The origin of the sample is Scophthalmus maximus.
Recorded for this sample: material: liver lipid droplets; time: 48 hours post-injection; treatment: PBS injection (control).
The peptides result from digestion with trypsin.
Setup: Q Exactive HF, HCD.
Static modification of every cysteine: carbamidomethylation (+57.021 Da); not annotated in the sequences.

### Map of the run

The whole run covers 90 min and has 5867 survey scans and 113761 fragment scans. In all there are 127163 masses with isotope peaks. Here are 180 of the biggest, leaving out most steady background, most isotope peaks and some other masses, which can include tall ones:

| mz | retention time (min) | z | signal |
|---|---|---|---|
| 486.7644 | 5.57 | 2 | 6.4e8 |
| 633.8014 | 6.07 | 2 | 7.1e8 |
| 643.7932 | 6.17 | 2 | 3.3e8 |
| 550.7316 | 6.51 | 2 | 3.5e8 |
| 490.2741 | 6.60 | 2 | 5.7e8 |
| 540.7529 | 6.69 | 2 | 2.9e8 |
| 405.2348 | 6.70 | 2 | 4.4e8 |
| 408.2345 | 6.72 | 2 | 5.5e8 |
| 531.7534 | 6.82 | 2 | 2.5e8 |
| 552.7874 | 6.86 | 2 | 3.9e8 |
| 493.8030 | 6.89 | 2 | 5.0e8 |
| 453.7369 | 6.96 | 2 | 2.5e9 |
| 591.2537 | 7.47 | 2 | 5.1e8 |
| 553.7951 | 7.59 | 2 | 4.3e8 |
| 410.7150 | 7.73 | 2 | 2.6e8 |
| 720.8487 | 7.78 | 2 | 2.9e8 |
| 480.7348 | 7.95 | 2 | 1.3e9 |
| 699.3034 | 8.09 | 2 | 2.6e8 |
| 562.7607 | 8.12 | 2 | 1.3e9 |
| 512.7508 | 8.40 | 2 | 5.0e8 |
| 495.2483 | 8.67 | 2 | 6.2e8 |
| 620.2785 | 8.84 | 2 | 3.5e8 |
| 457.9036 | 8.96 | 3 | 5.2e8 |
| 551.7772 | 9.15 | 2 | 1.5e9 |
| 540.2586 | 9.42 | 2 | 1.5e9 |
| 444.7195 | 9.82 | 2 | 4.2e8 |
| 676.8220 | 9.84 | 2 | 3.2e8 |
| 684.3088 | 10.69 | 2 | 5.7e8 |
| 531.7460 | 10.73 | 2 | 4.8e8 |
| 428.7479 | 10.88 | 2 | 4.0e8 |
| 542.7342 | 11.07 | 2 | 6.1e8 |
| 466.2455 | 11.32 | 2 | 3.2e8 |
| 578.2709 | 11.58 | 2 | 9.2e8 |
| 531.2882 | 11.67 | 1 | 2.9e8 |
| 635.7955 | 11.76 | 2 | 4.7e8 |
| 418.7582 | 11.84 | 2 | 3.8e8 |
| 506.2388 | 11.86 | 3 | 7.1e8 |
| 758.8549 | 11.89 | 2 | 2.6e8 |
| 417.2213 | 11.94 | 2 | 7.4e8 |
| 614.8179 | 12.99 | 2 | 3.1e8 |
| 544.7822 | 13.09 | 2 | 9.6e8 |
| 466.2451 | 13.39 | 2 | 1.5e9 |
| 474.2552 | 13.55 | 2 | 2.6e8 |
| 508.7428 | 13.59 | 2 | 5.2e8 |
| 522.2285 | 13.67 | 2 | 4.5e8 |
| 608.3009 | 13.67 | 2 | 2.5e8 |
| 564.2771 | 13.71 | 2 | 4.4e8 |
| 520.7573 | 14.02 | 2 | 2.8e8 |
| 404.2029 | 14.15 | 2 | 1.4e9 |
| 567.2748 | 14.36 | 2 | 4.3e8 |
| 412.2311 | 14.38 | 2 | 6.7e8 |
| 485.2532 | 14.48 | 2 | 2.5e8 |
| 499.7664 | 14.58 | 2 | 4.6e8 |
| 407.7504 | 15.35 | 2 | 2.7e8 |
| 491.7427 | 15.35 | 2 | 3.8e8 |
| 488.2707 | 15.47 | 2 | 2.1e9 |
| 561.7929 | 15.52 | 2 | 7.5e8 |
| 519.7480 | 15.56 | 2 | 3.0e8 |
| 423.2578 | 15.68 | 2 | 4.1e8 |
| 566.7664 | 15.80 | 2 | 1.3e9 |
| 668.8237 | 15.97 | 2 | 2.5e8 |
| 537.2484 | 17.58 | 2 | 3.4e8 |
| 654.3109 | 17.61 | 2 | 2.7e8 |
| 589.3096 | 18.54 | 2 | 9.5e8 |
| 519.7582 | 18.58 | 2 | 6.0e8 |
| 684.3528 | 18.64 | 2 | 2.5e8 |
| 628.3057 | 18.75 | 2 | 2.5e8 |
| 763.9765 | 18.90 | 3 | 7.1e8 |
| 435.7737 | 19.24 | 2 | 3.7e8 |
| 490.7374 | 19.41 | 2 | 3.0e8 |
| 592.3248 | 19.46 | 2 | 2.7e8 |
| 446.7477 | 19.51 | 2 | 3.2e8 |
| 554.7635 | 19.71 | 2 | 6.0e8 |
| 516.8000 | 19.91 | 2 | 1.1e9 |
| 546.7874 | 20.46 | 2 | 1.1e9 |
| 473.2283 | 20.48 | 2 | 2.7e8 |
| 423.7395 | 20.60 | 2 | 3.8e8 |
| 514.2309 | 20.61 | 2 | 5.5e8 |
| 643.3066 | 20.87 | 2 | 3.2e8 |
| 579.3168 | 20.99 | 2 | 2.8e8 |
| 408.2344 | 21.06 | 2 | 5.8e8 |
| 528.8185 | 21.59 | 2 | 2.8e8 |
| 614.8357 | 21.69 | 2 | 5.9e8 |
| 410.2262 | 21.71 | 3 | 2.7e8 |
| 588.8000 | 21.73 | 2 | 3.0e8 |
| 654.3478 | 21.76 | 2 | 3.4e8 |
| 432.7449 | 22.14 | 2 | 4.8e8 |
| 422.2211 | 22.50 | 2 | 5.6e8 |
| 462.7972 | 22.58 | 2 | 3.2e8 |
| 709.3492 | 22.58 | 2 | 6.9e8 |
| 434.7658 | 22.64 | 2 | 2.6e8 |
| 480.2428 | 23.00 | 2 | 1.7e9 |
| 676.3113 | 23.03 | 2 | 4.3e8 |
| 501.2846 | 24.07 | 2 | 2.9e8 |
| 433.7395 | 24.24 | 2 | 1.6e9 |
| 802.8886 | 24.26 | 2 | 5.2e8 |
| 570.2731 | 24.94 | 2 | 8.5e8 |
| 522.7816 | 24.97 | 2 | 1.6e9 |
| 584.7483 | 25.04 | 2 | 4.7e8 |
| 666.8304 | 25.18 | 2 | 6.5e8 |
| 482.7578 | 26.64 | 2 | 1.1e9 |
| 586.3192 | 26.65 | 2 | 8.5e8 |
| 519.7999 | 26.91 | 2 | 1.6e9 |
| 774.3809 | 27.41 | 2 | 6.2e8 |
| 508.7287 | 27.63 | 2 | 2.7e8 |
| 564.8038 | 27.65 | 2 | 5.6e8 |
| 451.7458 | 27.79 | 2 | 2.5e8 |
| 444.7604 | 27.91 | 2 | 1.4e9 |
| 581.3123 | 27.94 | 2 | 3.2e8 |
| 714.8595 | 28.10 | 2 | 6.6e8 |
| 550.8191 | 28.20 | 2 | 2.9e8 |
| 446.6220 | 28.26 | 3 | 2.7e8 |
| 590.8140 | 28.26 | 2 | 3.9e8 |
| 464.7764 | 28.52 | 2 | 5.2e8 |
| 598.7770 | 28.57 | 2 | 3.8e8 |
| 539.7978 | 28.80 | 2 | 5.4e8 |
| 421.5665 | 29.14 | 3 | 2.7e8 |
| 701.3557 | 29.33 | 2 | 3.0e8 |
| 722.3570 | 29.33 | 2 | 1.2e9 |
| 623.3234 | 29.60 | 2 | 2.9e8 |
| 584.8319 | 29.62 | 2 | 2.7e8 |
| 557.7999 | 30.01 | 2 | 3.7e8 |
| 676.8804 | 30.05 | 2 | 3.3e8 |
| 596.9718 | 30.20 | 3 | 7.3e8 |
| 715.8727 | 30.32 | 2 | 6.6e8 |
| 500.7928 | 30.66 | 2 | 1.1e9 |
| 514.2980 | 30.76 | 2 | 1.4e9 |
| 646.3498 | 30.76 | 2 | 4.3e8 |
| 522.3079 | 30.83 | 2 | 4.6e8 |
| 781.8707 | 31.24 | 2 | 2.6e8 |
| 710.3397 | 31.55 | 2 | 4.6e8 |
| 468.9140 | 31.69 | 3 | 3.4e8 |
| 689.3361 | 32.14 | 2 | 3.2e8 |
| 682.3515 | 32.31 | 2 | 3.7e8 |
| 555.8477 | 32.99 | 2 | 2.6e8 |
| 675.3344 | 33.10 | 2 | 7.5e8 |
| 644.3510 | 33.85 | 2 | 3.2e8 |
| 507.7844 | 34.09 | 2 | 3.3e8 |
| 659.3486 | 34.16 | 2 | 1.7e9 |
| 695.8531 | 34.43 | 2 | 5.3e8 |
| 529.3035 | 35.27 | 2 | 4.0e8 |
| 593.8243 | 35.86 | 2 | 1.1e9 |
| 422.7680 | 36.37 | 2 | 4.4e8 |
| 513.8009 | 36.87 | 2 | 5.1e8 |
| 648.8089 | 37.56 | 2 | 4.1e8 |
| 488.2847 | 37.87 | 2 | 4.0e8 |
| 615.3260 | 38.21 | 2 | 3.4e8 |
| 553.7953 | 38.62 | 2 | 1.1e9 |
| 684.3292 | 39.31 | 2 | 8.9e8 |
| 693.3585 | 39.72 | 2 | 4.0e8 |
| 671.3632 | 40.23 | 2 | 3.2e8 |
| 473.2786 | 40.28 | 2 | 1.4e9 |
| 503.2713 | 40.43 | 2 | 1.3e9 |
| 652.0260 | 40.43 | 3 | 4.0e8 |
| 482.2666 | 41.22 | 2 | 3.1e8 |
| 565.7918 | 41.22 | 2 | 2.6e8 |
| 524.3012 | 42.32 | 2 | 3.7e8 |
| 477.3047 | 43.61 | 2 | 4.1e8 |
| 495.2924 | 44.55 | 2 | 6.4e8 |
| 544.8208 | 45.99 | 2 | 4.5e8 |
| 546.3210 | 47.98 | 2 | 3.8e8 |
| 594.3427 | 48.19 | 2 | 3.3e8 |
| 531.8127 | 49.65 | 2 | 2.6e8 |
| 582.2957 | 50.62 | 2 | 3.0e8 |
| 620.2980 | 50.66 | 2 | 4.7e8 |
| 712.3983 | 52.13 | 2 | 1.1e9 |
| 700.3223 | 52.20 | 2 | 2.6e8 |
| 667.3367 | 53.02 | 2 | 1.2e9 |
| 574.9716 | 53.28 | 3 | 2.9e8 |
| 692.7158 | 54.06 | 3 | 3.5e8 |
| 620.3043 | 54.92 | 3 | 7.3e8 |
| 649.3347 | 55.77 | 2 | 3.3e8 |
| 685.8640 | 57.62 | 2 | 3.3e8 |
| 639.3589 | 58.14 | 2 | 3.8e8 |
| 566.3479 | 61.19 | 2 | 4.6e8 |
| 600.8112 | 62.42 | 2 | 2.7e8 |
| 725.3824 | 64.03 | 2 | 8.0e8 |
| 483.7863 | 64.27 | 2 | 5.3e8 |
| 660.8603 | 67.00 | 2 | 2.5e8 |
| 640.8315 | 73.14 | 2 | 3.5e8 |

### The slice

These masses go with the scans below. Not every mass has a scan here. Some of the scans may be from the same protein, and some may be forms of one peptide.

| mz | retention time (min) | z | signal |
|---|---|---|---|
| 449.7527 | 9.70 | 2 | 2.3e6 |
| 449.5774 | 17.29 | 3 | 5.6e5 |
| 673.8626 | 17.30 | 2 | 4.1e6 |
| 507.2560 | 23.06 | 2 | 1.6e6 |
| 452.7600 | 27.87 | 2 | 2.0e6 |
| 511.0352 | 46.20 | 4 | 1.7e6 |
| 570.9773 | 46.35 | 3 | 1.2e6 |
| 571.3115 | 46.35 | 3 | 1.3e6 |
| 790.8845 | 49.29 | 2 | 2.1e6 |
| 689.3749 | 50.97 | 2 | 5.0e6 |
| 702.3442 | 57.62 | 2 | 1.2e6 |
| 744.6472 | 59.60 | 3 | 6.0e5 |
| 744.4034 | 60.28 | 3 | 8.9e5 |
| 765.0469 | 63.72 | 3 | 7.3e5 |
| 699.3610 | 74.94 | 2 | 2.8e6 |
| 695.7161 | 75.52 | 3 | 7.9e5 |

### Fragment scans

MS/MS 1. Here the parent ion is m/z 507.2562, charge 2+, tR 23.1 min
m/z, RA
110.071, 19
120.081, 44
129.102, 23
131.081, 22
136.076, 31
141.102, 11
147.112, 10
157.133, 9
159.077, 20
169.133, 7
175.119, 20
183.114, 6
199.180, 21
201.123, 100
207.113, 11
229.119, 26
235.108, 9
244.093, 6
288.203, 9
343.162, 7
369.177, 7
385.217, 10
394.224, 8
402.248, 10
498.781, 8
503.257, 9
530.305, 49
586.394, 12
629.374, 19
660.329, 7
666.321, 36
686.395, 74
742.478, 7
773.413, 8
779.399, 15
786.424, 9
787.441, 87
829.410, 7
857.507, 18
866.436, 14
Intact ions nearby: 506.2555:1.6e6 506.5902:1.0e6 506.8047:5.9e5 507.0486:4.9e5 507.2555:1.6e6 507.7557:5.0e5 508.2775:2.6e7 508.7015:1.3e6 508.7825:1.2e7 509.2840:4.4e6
Best match: FSIYEAQR
How sure: 90%
Protein: Epiplakin-like (A0A8D3CZX9)
Peaks accounted for: immonium F at 120.08 | y5 at 666.32 | immonium Y at 136.08 | y1 at 175.12 | y6 at 779.40 | y7 at 866.44 | a2 at 207.11 | b2 at 235.11 | y4 at 503.26

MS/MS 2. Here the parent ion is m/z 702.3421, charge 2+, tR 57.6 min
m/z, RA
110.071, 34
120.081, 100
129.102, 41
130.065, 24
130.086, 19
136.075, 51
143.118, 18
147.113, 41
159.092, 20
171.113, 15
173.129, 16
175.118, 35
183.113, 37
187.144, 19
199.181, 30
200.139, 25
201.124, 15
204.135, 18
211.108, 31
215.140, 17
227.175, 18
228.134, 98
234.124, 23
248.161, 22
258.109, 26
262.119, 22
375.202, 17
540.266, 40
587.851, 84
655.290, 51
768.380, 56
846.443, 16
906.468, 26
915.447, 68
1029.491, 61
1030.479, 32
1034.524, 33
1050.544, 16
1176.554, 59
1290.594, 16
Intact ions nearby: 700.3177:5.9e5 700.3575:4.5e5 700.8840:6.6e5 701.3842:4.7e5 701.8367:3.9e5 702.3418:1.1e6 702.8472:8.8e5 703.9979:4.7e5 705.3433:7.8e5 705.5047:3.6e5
Best match: LNFNFIDYETK
How sure: 90%
Protein: Epiplakin-like (A0A8D3CZX9)
Peaks accounted for: immonium F at 120.08 | b2 at 228.13 | y7 at 915.45 | y8 at 1029.49 | y9 at 1176.55 | y6 at 768.38 | y5 at 655.29 | immonium Y at 136.08 | y1-H2O at 129.10 | y1 at 147.11 | y4 at 540.27 | b2-NH3 at 211.11 | a2 at 200.14 | int(NF-CO) at 234.12 | int(NF) at 262.12 | y2 at 248.16 | y1-NH3 at 130.09 | b3 at 375.20 | y10 at 1290.59

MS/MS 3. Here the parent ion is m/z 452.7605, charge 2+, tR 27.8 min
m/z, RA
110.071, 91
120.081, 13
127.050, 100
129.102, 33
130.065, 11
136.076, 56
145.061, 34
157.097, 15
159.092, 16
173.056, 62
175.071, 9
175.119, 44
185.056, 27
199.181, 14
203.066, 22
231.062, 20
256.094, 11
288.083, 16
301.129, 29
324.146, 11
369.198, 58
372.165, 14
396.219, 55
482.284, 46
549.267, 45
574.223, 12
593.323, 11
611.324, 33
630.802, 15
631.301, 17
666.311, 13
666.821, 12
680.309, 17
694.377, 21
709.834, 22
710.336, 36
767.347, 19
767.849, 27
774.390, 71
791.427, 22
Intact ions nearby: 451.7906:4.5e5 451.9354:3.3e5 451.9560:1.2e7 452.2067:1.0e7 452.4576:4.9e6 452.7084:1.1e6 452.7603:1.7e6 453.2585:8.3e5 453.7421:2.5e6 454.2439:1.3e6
Best match: LPTEVAFK
How sure: 90%
Protein: Epiplakin-like (A0A8D3CZX9)
Peaks accounted for: y7-NH3 at 774.39 | y7++ at 396.22 | y1-H2O at 129.10 | y7 at 791.43 | y6 at 694.38 | immonium F at 120.08 | y5 at 593.32

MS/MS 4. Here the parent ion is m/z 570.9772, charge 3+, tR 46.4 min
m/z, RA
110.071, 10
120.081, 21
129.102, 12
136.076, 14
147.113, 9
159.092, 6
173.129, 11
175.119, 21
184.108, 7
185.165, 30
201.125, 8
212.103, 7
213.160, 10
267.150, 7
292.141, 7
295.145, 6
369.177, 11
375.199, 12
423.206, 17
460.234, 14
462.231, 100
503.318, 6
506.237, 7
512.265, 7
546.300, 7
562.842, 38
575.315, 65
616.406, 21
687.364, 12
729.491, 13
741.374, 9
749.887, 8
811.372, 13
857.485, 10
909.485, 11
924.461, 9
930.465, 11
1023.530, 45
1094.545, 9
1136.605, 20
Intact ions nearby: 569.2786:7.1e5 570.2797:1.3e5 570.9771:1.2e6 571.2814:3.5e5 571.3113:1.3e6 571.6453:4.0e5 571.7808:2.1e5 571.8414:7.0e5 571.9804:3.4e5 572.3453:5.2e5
Best match: VIGPHIYENLLSAER
How sure: 99%
Protein: Epiplakin-like (A0A8D3CZX9)
Peaks accounted for: y4 at 462.23 | y5 at 575.32 | b9 at 1023.53 | a2 at 185.17 | y1 at 175.12 | b10 at 1136.61 | immonium Y at 136.08 | y3 at 375.20 | int(LS-CO) at 173.13 | b8 at 909.49 | b2 at 213.16 | immonium H at 110.07 | y9 at 1094.55 | y13-NH3++ at 741.37 | y13++ at 749.89 | int(LS) at 201.13 | int(GPH) at 292.14 | b9++ at 512.27

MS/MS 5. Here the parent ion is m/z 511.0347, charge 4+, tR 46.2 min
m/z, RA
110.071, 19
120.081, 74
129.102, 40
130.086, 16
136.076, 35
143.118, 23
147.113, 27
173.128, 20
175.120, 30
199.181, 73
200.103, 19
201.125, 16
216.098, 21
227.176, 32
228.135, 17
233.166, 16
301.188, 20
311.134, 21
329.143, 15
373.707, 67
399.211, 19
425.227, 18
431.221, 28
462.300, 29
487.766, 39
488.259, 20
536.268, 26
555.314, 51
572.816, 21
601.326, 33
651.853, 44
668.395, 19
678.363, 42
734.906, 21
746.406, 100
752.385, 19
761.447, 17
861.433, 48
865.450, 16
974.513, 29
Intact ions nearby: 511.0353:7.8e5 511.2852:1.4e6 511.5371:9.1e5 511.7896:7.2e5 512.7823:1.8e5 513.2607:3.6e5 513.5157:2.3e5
Best match: LLEAQIATGGIIDPIHSHR
How sure: 99%
Protein: Epiplakin-like (A0A8D3CZX9)
Peaks accounted for: y6 at 746.41 | a2 at 199.18 | y6++ at 373.71 | b5 at 555.31 | y7 at 861.43 | y12++ at 651.85 | y13-H2O++ at 678.36 | y8++ at 487.77 | y11++ at 601.33 | b2 at 227.18 | y1 at 175.12 | y8 at 974.51 | y7++ at 431.22 | y4 at 536.27 | y14-H2O++ at 734.91 | int(TGG) at 216.10 | y10++ at 572.82 | int(EAQ-H2O) at 311.13 | immonium H at 110.07 | b6 at 668.40 | int(AQ) at 200.10 | y3 at 399.21 | int(GGI) at 228.14 | int(EAQ) at 329.14

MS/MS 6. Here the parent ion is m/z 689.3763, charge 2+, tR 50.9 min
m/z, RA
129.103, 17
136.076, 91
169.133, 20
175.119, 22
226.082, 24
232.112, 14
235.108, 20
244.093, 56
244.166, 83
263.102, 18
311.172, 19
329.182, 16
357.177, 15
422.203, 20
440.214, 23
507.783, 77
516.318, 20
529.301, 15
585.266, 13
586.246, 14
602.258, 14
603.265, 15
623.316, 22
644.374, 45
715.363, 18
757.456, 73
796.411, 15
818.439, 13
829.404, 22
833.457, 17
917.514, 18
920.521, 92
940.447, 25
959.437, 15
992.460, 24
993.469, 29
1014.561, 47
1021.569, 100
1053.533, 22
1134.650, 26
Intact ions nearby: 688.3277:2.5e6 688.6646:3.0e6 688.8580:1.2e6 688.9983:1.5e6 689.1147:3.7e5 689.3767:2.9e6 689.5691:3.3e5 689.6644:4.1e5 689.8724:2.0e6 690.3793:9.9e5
Best match: ENLTYLQLVER
How sure: 90%
Protein: Epiplakin-like (A0A8D3CZX9)
Peaks accounted for: y8 at 1021.57 | y7 at 920.52 | immonium Y at 136.08 | y6 at 757.46 | b2 at 244.09 | y5 at 644.37 | y9 at 1134.65 | b2-H2O at 226.08 | b4-H2O at 440.21 | y1 at 175.12 | y4 at 516.32 | a3 at 329.18 | b3 at 357.18
Likely co-fragmented peptide: CVGVGEIDGAIYNADGIDPK [z=3] - y2 at 244.17 | y5 at 529.30 | b6 at 602.26 | y7 at 715.36 | y8 at 829.40

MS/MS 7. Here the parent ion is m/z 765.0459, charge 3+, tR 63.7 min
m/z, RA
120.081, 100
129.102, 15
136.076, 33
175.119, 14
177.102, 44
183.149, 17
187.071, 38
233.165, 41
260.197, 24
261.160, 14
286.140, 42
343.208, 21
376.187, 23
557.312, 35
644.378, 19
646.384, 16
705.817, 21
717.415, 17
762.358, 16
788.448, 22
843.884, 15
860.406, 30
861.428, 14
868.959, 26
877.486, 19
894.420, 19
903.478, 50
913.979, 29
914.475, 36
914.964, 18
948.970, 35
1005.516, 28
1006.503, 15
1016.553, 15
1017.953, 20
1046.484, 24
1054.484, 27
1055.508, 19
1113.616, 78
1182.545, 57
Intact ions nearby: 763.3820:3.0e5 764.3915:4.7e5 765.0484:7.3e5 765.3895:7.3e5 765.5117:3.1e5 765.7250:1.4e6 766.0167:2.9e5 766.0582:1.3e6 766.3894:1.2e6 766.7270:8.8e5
Best match: GFFDPNTHENLTYLQLVER
How sure: 60%
Not ruled out: something unlisted - 40%
Protein: Epiplakin-like (A0A8D3CZX9), if the peptide is right
Peaks accounted for: immonium F at 120.08 | y7-NH3 at 903.48 | a2 at 177.10 | y15++ 13C at 914.48 | immonium Y at 136.08 | y15++ at 913.98 | y5 at 644.38 | y1 at 175.12

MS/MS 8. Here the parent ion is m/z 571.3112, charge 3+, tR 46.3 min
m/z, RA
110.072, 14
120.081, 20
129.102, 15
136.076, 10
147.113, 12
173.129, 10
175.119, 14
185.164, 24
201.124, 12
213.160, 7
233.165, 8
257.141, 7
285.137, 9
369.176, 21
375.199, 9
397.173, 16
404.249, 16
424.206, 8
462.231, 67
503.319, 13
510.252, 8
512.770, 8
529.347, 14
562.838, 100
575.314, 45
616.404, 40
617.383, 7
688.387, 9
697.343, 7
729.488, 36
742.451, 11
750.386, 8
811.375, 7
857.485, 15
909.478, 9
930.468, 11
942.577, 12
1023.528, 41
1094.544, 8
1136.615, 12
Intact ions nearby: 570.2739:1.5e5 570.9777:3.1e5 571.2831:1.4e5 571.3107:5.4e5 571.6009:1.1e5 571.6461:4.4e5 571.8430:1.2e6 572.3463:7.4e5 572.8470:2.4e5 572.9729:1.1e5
Best match: VIGPHIYENLLSAER as its M+1 isotope
How sure: 99%
Protein: Epiplakin-like (A0A8D3CZX9)
Peaks accounted for: y4 at 462.23 | y5 at 575.31 | b9 at 1023.53 | a2 at 185.16 | immonium H at 110.07 | y1 at 175.12 | b10 at 1136.62 | immonium Y at 136.08 | b8 at 909.48 | y3 at 375.20 | y9 at 1094.54 | b2 at 213.16 | b6 at 617.38

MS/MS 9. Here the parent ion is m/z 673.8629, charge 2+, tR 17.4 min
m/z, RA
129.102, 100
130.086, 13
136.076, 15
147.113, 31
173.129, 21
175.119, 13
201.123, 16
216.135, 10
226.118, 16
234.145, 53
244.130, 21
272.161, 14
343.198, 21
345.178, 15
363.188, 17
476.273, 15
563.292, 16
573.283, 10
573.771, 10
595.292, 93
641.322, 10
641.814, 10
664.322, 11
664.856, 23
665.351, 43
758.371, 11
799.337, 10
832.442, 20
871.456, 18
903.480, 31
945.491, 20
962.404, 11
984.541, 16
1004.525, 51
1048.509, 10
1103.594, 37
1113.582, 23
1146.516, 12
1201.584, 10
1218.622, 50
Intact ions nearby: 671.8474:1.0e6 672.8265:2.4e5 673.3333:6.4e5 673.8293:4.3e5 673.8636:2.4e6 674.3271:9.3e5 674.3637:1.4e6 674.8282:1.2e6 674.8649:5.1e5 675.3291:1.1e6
Best match: KDVTANELLESK
How sure: 99%
Protein: Epiplakin-like (A0A8D3CZX9)
Peaks accounted for: y1-H2O at 129.10 | y2 at 234.15 | y9 at 1004.53 | y11 at 1218.62 | parent-NH3++ at 665.35 | y10 at 1103.59 | y1 at 147.11 | y8 at 903.48 | parent-H2O++ at 664.86 | b10 at 1113.58 | int(VT-CO) at 173.13 | b3 at 343.20 | b2 at 244.13 | y7 at 832.44 | b8 at 871.46 | y3 at 363.19 | b9 at 984.54 | b2-H2O at 226.12 | int(VT) at 201.12 | y4 at 476.27 | y3-H2O at 345.18 | int(VTA) at 272.16 | y1-NH3 at 130.09 | b7 at 758.37 | a2 at 216.14

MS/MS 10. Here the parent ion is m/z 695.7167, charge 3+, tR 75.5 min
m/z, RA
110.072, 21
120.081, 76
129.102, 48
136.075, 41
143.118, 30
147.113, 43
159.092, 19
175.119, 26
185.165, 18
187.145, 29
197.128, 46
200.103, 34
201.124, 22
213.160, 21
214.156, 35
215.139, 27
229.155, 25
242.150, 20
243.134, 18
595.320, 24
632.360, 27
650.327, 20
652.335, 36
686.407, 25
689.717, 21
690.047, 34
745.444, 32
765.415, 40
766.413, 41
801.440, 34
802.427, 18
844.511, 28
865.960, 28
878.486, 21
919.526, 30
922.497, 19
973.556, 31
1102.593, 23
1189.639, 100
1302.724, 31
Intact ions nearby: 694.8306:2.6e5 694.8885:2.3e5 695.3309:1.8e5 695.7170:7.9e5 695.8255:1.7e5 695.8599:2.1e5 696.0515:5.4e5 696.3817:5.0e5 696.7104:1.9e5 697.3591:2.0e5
Best match: QLLEADIISEEVLEDLKK
How sure: 99%
Protein: Epiplakin-like (A0A8D3CZX9)
Peaks accounted for: y10 at 1189.64 | y1-H2O at 129.10 | y1 at 147.11 | b7-H2O at 765.42 | b6-H2O at 652.34 | a2 at 214.16 | y14++ at 801.44 | parent-NH3+++ at 690.05 | y6 at 745.44 | y8 at 973.56 | y11 at 1302.72 | y7 at 844.51 | y15++ at 865.96 | int(LE-CO) at 215.14 | y5 at 632.36 | y10++ at 595.32 | y9 at 1102.59 | int(IS) at 201.12 | int(VL) at 213.16 | b8-H2O at 878.49 | parent-H2O+++ at 689.72 | b2 at 242.15 | y16++ at 922.50 | int(LE) at 243.13 | int(VL-CO) at 185.17

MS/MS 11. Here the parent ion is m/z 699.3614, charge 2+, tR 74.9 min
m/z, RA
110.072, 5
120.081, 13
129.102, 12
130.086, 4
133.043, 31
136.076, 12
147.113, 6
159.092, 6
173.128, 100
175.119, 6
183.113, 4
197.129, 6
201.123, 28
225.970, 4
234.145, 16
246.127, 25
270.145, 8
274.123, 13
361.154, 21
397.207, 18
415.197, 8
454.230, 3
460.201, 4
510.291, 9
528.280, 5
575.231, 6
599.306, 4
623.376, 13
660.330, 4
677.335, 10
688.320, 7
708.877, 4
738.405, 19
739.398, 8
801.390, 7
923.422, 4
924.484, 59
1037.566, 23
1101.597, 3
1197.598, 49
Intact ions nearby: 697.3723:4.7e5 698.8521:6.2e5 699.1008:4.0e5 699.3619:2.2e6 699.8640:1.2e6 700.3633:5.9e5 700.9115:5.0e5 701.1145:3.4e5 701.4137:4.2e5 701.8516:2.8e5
Best match: TVCLWDLLYSK
How sure: 99%
Protein: Epiplakin-like (A0A8D3CZX9)
Peaks accounted for: a2 at 173.13 | y7 at 924.48 | y9 at 1197.60 | immonium C(cam) at 133.04 | b2 at 201.12 | int(CL-CO) at 246.13 | y8 at 1037.57 | b3 at 361.15 | y6 at 738.41 | y3 at 397.21 | y2 at 234.15 | int(CL) at 274.12 | y5 at 623.38 | immonium Y at 136.08 | y1-H2O at 129.10 | y4 at 510.29 | int(LWD) at 415.20 | y1 at 147.11 | immonium W at 159.09 | int(CLWD) at 575.23 | int(LWDL) at 528.28 | y9++ at 599.31 | y1-NH3 at 130.09 | int(CLW) at 460.20 | b2-H2O at 183.11 | y7-NH3++ at 454.23

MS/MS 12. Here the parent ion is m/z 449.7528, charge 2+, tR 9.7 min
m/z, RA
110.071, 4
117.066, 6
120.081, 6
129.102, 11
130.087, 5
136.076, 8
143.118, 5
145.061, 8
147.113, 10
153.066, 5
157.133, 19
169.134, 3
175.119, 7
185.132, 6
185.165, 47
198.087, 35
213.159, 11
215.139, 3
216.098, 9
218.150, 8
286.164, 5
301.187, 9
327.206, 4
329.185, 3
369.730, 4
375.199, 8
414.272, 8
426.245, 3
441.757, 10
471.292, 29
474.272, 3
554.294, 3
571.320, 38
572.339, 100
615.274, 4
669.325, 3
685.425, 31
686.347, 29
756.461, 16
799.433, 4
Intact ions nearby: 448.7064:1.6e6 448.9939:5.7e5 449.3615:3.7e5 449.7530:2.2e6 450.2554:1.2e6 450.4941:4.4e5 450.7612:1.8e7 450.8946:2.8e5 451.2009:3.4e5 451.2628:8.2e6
Best match: VIDPVNNK
How sure: 99%
Protein: Epiplakin-like (A0A8D3CZX9)
Peaks accounted for: a2 at 185.17 | y5 at 571.32 | y6 at 686.35 | y1-H2O at 129.10 | b2 at 213.16 | y1 at 147.11 | y3 at 375.20 | y5++ at 286.16 | y1-NH3 at 130.09 | y7 at 799.43 | y5-NH3 at 554.29 | y6-NH3 at 669.33 | y4 at 474.27

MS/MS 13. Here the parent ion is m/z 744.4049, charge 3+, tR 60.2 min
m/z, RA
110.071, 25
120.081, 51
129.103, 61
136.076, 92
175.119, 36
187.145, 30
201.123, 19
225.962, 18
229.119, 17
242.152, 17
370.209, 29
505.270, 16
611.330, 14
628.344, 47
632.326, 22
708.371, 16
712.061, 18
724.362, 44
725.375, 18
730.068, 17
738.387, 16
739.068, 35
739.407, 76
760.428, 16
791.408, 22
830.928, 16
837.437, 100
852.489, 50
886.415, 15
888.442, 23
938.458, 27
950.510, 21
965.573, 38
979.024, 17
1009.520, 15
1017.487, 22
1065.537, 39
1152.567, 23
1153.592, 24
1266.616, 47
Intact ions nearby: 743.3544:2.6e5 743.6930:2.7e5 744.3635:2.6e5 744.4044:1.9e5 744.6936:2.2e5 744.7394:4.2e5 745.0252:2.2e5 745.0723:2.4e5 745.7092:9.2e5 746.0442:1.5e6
Best match: KPVSAQQLLNSDIIDVDTFK
How sure: 90%
Protein: Epiplakin-like (A0A8D3CZX9)
Peaks accounted for: y7 at 837.44 | b7 at 739.41 | y1-H2O at 129.10 | immonium F at 120.08 | b8 at 852.49 | y11 at 1266.62 | y6 at 724.36 | y9 at 1065.54 | b9 at 965.57 | b7++ at 370.21 | y10 at 1152.57 | b12-H2O++ at 632.33 | y8 at 950.51 | int(DI-CO) at 201.12 | int(DI) at 229.12 | b5++ at 242.15 | parent-H2O+++ at 738.39

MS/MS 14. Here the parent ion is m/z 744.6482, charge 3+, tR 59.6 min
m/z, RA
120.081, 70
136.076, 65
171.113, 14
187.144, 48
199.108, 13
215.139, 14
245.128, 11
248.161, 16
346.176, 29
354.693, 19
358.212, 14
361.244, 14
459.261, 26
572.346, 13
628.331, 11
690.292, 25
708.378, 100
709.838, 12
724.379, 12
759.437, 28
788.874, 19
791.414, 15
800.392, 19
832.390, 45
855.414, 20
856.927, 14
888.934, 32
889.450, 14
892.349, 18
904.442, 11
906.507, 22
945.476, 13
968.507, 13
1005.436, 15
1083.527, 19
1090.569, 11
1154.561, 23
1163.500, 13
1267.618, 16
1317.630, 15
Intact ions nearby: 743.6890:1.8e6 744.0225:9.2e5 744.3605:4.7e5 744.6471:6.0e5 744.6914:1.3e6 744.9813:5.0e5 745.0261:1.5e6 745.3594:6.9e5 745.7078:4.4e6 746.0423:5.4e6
Best match: GYFDEEMNQILSDPDDDTK
How sure: 60%
Not ruled out: something unlisted - 40%
Protein: Epiplakin-like (A0A8D3CZX9), if the peptide is right
Peaks accounted for: immonium F at 120.08 | immonium Y at 136.08 | y6 at 690.29 | y8 at 892.35 | y2 at 248.16 | y9 at 1005.44

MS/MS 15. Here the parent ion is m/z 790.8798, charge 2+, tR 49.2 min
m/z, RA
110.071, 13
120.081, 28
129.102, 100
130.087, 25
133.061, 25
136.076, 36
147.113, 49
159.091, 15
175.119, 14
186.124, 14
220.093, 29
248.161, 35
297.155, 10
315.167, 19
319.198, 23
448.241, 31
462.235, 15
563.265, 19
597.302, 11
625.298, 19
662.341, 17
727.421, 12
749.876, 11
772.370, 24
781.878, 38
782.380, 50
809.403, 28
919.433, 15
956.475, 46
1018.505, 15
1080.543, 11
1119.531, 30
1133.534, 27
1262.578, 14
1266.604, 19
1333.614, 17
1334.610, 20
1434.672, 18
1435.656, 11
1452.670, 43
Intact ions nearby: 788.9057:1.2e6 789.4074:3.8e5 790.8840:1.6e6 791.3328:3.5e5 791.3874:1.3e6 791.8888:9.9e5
Best match: KGEFYFFVDEATK
How sure: 90%
Protein: Epiplakin-like (A0A8D3CZX9)
Peaks accounted for: y1-H2O at 129.10 | parent-NH3++ at 782.38 | y1 at 147.11 | y8 at 956.48 | y12 at 1452.67 | parent-H2O++ at 781.88 | immonium Y at 136.08 | y2 at 248.16 | y4 at 448.24 | y9 at 1119.53 | y7 at 809.40 | immonium F at 120.08 | b9 at 1133.53 | y1-NH3 at 130.09 | b6 at 772.37 | y3 at 319.20 | b11 13C at 1334.61 | b3 at 315.17 | y10 at 1266.60 | b5 at 625.30 | y5 at 563.27 | b12 at 1434.67 | y6 at 662.34 | b11 at 1333.61 | b8 at 1018.51 | b4 at 462.24 | b7 at 919.43 | b2 at 186.12 | b10 at 1262.58 | y12-NH3 at 1435.66 | a5 at 597.30 | b3-H2O at 297.16

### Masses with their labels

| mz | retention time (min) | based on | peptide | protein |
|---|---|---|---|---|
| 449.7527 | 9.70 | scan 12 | VIDPVNNK | Epiplakin-like (A0A8D3CZX9) |
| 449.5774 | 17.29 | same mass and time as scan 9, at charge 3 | KDVTANELLESK | Epiplakin-like (A0A8D3CZX9) |
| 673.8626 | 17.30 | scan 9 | KDVTANELLESK | Epiplakin-like (A0A8D3CZX9) |
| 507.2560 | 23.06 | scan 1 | FSIYEAQR | Epiplakin-like (A0A8D3CZX9) |
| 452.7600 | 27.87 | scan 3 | LPTEVAFK | Epiplakin-like (A0A8D3CZX9) |
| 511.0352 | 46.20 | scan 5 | LLEAQIATGGIIDPIHSHR | Epiplakin-like (A0A8D3CZX9) |
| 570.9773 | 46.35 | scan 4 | VIGPHIYENLLSAER | Epiplakin-like (A0A8D3CZX9) |
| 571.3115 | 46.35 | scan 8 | VIGPHIYENLLSAER as its M+1 isotope | Epiplakin-like (A0A8D3CZX9) |
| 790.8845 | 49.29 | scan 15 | KGEFYFFVDEATK | Epiplakin-like (A0A8D3CZX9) |
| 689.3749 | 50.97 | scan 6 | ENLTYLQLVER | Epiplakin-like (A0A8D3CZX9) |
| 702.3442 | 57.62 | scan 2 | LNFNFIDYETK | Epiplakin-like (A0A8D3CZX9) |
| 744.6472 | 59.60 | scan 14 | GYFDEEMNQILSDPDDDTK (uncertain) | Epiplakin-like (A0A8D3CZX9), if the peptide is right |
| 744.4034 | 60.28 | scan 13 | KPVSAQQLLNSDIIDVDTFK | Epiplakin-like (A0A8D3CZX9) |
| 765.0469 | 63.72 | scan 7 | GFFDPNTHENLTYLQLVER (uncertain) | Epiplakin-like (A0A8D3CZX9), if the peptide is right |
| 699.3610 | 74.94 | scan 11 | TVCLWDLLYSK | Epiplakin-like (A0A8D3CZX9) |
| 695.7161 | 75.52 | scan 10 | QLLEADIISEEVLEDLKK | Epiplakin-like (A0A8D3CZX9) |

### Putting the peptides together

- Scans 1, 2, 3, 4, 5, 6, 8, 9, 10, 11, 12, 13 and 15: 12 peptides of Epiplakin-like (A0A8D3CZX9). These scans cover residues 103-110, 170-180, 263-280, 640-647, 688-702, 912-931, 1324-1331, 1390-1408, 1445-1455, 1472-1484, 1503-1513 and 1549-1560 of its 3404 residues. Scans 7 and 14 may belong here too.